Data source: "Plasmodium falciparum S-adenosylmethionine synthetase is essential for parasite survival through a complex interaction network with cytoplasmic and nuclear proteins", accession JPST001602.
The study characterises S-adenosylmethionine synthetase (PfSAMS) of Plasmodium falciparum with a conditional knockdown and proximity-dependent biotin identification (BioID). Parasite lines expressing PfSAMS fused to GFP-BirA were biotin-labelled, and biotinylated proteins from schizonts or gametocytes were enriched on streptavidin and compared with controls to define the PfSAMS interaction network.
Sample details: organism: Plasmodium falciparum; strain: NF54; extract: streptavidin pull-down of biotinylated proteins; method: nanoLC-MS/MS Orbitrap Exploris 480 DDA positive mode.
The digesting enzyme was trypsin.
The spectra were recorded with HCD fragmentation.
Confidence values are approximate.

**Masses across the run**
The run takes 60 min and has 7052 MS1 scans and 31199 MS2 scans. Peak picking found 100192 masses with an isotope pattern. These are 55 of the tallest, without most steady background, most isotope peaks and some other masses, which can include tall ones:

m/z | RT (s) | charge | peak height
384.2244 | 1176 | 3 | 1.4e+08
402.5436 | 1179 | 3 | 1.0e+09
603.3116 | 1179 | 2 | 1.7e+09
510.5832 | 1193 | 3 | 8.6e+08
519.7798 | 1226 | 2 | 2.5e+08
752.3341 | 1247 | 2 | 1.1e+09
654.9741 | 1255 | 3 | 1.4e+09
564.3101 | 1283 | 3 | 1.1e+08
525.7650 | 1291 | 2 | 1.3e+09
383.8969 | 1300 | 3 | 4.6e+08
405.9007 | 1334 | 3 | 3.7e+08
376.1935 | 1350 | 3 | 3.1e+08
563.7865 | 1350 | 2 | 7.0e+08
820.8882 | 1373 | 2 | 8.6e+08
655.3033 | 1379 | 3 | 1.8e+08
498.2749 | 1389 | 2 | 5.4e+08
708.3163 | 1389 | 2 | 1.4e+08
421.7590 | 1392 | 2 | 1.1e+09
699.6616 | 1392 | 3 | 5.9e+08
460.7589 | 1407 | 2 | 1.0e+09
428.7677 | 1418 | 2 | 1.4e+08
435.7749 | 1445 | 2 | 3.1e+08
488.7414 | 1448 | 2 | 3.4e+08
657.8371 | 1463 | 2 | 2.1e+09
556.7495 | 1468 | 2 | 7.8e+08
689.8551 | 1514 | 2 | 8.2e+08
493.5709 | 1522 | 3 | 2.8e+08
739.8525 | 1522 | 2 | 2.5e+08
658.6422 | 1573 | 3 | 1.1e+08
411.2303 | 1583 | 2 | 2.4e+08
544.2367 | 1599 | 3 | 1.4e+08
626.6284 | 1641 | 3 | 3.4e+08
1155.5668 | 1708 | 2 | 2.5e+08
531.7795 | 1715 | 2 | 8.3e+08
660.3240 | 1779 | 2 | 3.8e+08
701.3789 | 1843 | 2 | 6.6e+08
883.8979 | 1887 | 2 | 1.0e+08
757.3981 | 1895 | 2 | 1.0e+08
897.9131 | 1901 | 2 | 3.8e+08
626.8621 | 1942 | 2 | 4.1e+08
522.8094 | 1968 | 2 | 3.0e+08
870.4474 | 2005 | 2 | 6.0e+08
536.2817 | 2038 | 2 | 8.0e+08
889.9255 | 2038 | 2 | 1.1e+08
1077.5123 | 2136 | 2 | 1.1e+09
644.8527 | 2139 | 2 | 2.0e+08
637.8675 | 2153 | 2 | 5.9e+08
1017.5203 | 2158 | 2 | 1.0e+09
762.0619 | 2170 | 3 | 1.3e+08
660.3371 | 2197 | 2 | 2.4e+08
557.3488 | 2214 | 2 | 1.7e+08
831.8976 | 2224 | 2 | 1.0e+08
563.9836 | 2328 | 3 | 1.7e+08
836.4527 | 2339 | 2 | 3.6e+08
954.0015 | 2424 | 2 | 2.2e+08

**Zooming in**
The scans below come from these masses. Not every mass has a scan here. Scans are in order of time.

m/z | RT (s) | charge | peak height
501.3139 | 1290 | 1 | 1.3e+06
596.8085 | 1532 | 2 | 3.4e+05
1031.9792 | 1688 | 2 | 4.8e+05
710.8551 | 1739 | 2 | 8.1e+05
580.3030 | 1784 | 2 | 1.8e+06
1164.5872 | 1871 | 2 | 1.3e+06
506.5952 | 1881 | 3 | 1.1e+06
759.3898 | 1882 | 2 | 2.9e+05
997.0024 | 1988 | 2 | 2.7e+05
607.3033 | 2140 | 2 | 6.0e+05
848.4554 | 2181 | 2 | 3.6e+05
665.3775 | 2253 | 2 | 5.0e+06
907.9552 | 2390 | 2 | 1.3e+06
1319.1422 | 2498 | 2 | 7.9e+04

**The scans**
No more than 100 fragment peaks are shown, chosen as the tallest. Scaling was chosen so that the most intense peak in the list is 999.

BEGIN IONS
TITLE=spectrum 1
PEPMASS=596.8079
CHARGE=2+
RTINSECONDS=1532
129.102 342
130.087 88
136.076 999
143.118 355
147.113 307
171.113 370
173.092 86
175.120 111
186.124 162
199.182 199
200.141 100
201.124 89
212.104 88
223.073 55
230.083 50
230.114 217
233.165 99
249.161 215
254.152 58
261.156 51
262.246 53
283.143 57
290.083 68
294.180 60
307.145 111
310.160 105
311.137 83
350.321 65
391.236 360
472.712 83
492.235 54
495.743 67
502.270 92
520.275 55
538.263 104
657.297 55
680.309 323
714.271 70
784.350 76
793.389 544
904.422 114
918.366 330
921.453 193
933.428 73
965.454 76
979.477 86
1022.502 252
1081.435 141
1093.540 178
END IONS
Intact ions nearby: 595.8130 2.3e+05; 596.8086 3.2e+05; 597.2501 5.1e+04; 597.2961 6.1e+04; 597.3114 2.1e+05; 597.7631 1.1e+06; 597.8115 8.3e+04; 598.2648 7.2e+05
Matches:
1. VATQLC(cam)EPFK, near certain, 99%
Labelled peaks: 793.389: y6 | 171.113: b2 | 391.236: y3 | 143.118: a2 | 129.102: y1-H2O | 680.309: y5 | 147.113: y1 | 1022.502: y8 | 230.114: internal TQ | 921.453: y7 | 1093.540: y9 | 904.422: y7-NH3 | 538.263: y9-H2O 2+ | 502.270: y4-H2O | 212.104: internal TQ-H2O | 130.087: y1-NH3 | 173.092: internal AT | 290.083: internal C(cam)E | 294.180: y2 | 254.152: b3-H2O | 520.275: y4

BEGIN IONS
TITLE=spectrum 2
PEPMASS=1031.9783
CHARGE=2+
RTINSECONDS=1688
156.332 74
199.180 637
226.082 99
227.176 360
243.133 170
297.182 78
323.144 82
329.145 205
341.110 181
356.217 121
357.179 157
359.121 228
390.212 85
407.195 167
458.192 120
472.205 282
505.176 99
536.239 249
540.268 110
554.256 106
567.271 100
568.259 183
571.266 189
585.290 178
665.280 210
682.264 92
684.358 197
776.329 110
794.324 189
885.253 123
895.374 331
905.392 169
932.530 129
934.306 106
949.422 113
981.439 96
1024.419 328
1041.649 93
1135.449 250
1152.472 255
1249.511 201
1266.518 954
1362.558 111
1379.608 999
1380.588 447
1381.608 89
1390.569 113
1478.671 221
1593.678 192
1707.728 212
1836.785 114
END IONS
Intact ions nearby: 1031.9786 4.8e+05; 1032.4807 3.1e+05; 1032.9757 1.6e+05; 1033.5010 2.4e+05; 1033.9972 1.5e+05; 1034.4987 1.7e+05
Matches:
1. ILENDVLNQETEEEMEK, near certain, 99%
Labelled peaks: 1379.608: y11 | 1266.518: y10 | 199.180: a2 | 227.176: b2 | 895.374: y7 | 1024.419: y8 | 472.205: internal LEND | 1152.472: y9 | 1135.449: y9-NH3 | 536.239: y4 | 359.121: internal END | 1478.671: y12 | 1707.728: y14 | 665.280: y5 | 329.145: internal NDV | 684.358: b6 | 1593.678: y13 | 794.324: y6 | 568.259: b5-NH3 | 341.110: internal END-H2O | 585.290: b5 | 243.133: internal LE | 407.195: y3 | 357.179: internal LEN | 356.217: b3 | 458.192: internal ENDV | 1836.785: y15 | 1362.558: y11-NH3 | 567.271: b5-H2O

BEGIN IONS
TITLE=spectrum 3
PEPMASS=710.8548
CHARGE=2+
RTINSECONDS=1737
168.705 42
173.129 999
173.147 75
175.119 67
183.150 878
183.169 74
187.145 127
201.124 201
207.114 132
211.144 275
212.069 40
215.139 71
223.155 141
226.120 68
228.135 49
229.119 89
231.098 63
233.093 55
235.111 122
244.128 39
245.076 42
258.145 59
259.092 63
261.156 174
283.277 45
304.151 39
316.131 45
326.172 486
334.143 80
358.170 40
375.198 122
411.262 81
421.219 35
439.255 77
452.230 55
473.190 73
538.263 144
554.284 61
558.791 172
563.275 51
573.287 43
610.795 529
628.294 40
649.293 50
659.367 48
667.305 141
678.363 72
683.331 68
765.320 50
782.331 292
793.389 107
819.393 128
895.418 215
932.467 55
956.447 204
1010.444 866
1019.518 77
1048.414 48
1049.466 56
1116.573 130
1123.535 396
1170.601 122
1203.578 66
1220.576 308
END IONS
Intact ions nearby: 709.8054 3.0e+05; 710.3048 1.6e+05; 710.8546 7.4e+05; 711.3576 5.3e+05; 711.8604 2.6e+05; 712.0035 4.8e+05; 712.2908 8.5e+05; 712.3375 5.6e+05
Matches:
1. SIPLDIDEYNNK, near certain, 99%
Labelled peaks: 173.129: a2 | 183.150: internal IP-CO | 1010.444: y8 | 610.795: y10 2+ | 326.172: internal PLD | 1123.535: y9 | 1220.576: y10 | 782.331: y6 | 211.144: internal IP | 895.418: y7 | 201.124: b2 | 261.156: y2 | 538.263: y4 | 667.305: y5 | 375.198: y3 | 229.119: internal LD | 411.262: b4 | 439.255: internal IPLD | 473.190: internal DIDE | 554.284: internal PLDID | 649.293: y5-H2O | 245.076: internal DE | 358.170: y3-NH3 | 244.128: y2-NH3

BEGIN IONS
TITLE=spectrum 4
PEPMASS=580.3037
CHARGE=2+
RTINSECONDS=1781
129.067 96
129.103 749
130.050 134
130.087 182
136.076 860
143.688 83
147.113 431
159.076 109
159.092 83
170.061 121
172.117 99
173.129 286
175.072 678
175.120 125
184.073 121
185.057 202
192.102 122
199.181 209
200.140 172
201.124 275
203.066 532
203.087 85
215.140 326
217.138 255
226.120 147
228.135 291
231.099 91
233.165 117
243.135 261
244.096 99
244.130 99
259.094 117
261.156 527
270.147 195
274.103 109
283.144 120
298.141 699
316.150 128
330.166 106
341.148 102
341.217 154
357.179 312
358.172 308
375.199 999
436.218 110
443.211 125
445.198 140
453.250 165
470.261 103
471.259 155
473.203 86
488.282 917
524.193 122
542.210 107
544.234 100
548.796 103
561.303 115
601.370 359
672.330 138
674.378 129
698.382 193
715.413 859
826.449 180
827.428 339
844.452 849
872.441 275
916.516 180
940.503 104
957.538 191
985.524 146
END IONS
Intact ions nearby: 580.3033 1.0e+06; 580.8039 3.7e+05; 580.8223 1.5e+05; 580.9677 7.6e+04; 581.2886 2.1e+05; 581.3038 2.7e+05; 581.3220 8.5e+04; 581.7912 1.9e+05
Matches:
1. DSLENLLNNK, near certain, 99%
Labelled peaks: 375.199: y3 | 488.282: y4 | 715.413: y6 | 844.452: y7 | 129.103: y1-H2O | 298.141: b3-H2O | 175.072: a2 | 203.066: b2 | 261.156: y2 | 147.113: y1 | 601.370: y5 | 827.428: y7-NH3 | 215.140: internal LE-CO | 357.179: internal LEN | 358.172: y3-NH3 | 228.135: internal NL | 173.129: internal SL-CO | 201.124: internal SL | 243.135: internal LE | 185.057: b2-H2O | 698.382: y6-NH3 | 957.538: y8 | 130.087: y1-NH3 | 826.449: y7-H2O | 200.140: internal NL-CO | 471.259: y4-NH3 | 341.217: internal NLL | 445.198: b4 | 672.330: b6 | 316.150: b3 | 542.210: b5-NH3 | 330.166: internal SLE | 940.503: y8-NH3 | 470.261: y8-H2O 2+ | 244.130: y2-NH3

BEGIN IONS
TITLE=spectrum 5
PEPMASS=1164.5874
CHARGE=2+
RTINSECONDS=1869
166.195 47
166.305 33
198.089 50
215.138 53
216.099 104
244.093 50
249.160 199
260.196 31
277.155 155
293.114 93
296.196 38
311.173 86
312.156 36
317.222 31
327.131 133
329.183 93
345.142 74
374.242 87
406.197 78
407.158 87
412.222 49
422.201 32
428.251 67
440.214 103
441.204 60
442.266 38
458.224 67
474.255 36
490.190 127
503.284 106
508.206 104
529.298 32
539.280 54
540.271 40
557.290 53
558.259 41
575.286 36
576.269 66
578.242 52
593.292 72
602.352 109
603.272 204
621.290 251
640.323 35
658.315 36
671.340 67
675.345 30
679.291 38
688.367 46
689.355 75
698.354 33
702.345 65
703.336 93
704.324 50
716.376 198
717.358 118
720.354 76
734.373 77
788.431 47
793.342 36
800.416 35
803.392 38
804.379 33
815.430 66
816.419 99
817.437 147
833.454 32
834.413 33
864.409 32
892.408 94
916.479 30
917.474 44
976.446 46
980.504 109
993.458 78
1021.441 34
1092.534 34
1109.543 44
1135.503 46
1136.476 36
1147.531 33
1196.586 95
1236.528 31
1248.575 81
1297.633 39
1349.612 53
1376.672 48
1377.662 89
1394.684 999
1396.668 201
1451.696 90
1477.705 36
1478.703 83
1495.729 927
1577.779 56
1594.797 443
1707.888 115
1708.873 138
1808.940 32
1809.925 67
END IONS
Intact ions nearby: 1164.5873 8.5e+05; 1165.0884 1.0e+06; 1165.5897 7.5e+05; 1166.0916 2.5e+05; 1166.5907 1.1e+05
Matches:
1. IYENTLVTPTSEYTNVENIK, near certain, 99%
Labelled peaks: 1394.684: y12 | 1495.729: y13 | 1594.797: y14 | 621.290: b5 | 603.272: b5-H2O | 249.160: a2 | 277.155: b2 | 817.437: y7 | 327.131: internal ENT-H2O | 717.358: b6-NH3 | 1707.888: y15 | 602.352: y5 | 980.504: y8 | 503.284: y4 | 508.206: internal YENT | 216.099: internal NT | 816.419: b7-NH3 | 1196.586: y10 | 293.114: internal YE | 329.183: internal NTL | 1377.662: y12-NH3 | 374.242: y3 | 407.158: internal YEN | 311.173: internal NTL-H2O | 1478.703: y13-NH3 | 406.197: b3 | 734.373: b6 | 345.142: internal ENT | 593.292: a5 | 428.251: internal NTLV | 458.224: internal ENTL | 815.430: b7-H2O | 1577.779: y14-NH3 | 215.138: internal TL | 198.089: internal NT-H2O | 244.093: internal EN | 1376.672: y12-H2O | 917.474: b8-NH3 | 1109.543: y9 | 1297.633: y11 | 679.291: internal PTSEYT | 1477.705: y13-H2O | 640.323: y11-H2O 2+ | 800.416: y7-NH3 | 1092.534: y9-NH3 | 833.454: b7 | 1808.940: y16 | 260.196: y2 | 916.479: b8-H2O

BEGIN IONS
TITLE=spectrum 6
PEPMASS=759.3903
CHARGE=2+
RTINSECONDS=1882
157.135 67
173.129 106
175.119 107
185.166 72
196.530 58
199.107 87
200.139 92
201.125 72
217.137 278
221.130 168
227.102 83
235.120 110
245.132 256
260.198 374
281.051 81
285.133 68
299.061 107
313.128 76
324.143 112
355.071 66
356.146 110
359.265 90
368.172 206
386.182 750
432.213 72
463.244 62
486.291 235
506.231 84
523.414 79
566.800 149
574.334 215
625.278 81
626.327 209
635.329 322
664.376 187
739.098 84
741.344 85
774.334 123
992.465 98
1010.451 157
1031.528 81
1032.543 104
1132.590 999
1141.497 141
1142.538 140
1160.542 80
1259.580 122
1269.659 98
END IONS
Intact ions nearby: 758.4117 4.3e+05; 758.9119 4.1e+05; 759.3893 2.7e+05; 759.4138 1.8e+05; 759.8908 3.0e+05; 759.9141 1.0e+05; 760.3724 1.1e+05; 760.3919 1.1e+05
Matches:
1. TFHPEEISSMVLK, very likely, 90%
Labelled peaks: 1132.590: y10 | 386.182: b3 | 260.198: y2 | 635.329: y11 2+ | 626.327: y11-H2O 2+ | 368.172: b3-H2O | 664.376: y6 | 221.130: a2 | 1010.451: b9-H2O | 566.800: y10 2+ | 1141.497: b10-H2O | 356.146: internal PEE | 235.120: internal HP | 173.129: internal IS-CO | 1269.659: y11 | 359.265: y3 | 199.107: internal PE-CO | 227.102: internal PE | 201.125: internal IS | 285.133: internal FH

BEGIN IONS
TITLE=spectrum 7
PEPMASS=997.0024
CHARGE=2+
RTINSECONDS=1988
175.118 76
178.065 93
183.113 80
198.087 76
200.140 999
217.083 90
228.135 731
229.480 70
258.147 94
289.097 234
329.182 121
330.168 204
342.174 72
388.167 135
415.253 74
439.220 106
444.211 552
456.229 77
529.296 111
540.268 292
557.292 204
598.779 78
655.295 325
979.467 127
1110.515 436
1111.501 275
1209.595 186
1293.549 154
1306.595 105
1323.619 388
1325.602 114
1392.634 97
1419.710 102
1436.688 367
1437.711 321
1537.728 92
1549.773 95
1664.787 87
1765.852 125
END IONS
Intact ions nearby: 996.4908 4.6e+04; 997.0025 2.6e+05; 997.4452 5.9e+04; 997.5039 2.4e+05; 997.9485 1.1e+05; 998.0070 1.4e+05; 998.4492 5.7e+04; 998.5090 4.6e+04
Matches:
1. NITDIINVNNNIDTYEK, near certain, 99%
Labelled peaks: 200.140: a2 | 228.135: b2 | 444.211: b4 | 1110.515: y9 | 1323.619: y11 | 1436.688: y12 | 655.295: y5 | 540.268: y4 | 330.168: internal ITD | 557.292: b5 | 1209.595: y10 | 1765.852: y15 | 329.182: b3 | 529.296: a5 | 439.220: y3 | 1306.595: y11-NH3 | 1549.773: y13 | 258.147: y2-H2O | 1537.728: b14-NH3 | 217.083: internal TD | 1664.787: y14

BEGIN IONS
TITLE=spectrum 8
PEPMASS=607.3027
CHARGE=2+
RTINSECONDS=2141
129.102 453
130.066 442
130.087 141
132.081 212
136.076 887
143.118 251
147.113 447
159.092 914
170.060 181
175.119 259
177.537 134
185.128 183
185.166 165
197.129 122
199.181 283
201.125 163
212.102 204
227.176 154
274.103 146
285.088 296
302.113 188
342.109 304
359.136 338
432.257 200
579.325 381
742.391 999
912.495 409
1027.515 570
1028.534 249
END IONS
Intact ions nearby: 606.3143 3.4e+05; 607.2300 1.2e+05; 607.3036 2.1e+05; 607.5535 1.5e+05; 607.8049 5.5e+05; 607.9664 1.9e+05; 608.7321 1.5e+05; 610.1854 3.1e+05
Matches:
1. WDGIYFGLSR, near certain, 99%
Labelled peaks: 742.391: y6 | 159.092: imm(W) | 136.076: imm(Y) | 1027.515: y9 | 912.495: y8 | 579.325: y5 | 359.136: b3 | 175.119: y1 | 432.257: y4 | 302.113: b2 | 201.125: internal LS

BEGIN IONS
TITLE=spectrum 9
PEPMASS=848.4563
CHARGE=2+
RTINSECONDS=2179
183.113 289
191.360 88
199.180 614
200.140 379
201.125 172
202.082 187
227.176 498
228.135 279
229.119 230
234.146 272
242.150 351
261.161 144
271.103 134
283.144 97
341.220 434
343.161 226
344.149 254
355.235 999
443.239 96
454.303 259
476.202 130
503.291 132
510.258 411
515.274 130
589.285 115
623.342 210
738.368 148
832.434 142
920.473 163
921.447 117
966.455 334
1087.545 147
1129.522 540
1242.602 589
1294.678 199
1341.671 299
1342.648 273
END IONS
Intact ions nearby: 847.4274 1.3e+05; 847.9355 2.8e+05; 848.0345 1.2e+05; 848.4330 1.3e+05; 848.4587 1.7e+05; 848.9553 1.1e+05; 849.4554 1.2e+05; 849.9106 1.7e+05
Matches:
1. ILQVLYNNDIFESK, near certain, 99%
Labelled peaks: 355.235: b3 | 199.180: a2 | 1242.602: y10 | 1129.522: y9 | 227.176: b2 | 341.220: internal LQV | 510.258: y4 | 200.140: internal QV-CO | 242.150: internal LQ | 966.455: y8 | 1341.671: y11 | 228.135: internal QV | 234.146: y2 | 454.303: b4 | 229.119: internal DI | 343.161: internal NDI | 623.342: y5 | 201.125: internal DI-CO | 738.368: y6 | 261.161: internal IF

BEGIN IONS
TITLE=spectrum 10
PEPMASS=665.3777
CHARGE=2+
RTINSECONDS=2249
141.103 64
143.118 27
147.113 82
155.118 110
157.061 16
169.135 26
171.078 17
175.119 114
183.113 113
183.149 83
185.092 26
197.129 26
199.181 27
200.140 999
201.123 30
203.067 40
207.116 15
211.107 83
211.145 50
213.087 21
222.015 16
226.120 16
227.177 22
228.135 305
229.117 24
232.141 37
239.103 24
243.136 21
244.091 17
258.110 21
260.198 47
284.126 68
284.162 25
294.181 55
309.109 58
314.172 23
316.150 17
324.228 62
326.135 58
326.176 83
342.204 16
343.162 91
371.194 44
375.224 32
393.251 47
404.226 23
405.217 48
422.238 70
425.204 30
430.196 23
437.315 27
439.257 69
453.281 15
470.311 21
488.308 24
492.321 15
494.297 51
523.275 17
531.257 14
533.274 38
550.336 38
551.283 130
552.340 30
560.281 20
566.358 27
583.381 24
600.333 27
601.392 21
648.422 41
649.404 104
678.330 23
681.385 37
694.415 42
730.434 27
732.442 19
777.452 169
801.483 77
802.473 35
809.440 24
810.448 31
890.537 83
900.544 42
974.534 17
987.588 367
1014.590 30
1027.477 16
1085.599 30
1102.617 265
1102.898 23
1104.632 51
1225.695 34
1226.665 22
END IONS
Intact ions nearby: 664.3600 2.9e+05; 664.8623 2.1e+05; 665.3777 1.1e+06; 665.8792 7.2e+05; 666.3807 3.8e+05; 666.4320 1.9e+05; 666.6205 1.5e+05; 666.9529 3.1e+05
Matches:
1. NIDPLLLEQFK, near certain, 99%
Labelled peaks: 200.140: a2 | 987.588: y8 | 228.135: b2 | 1102.617: y9 | 777.452: y6 | 551.283: y4 | 343.162: b3 | 890.537: y7 | 211.107: b2-NH3 | 183.149: internal PL-CO | 147.113: y1 | 422.238: y3 | 439.257: internal IDPL | 324.228: internal PLL | 326.135: b3-NH3 | 294.181: y2 | 494.297: y8 2+ | 211.145: internal PL | 405.217: y3-NH3 | 371.194: internal LEQ | 694.415: internal PLLLEQ | 533.274: y4-H2O | 1085.599: y9-NH3 | 201.123: internal ID-CO | 566.358: internal PLLLE | 437.315: internal PLLL | 199.181: internal LL-CO | 185.092: internal DP-CO | 229.117: internal ID | 227.177: internal LL | 258.110: internal EQ | 213.087: internal DP | 243.136: internal LE

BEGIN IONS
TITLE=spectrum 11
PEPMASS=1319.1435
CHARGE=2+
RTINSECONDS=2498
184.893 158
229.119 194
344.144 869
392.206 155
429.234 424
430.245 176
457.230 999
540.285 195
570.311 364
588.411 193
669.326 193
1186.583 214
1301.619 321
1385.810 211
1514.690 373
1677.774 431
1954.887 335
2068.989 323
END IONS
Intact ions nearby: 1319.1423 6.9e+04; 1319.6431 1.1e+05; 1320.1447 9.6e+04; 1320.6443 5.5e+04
Matches:
1. IDDIILNYYNVDSESTLEYMVK, very likely, 90%
Labelled peaks: 457.230: b4 | 344.144: b3 | 1677.774: y14 | 429.234: a4 | 1514.690: y13 | 570.311: b5 | 1954.887: y16 | 1186.583: y10 | 540.285: y4 | 229.119: b2 | 669.326: y5

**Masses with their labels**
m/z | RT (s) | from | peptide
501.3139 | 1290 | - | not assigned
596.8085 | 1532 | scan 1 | VATQLC(cam)EPFK
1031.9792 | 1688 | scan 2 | ILENDVLNQETEEEMEK
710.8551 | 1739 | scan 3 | SIPLDIDEYNNK
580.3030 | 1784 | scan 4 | DSLENLLNNK
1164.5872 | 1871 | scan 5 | IYENTLVTPTSEYTNVENIK
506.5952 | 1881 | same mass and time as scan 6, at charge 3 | TFHPEEISSMVLK
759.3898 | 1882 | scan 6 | TFHPEEISSMVLK
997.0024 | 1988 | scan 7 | NITDIINVNNNIDTYEK
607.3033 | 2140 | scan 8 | WDGIYFGLSR
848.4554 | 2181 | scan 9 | ILQVLYNNDIFESK
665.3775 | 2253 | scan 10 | NIDPLLLEQFK
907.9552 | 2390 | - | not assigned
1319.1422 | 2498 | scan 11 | IDDIILNYYNVDSESTLEYMVK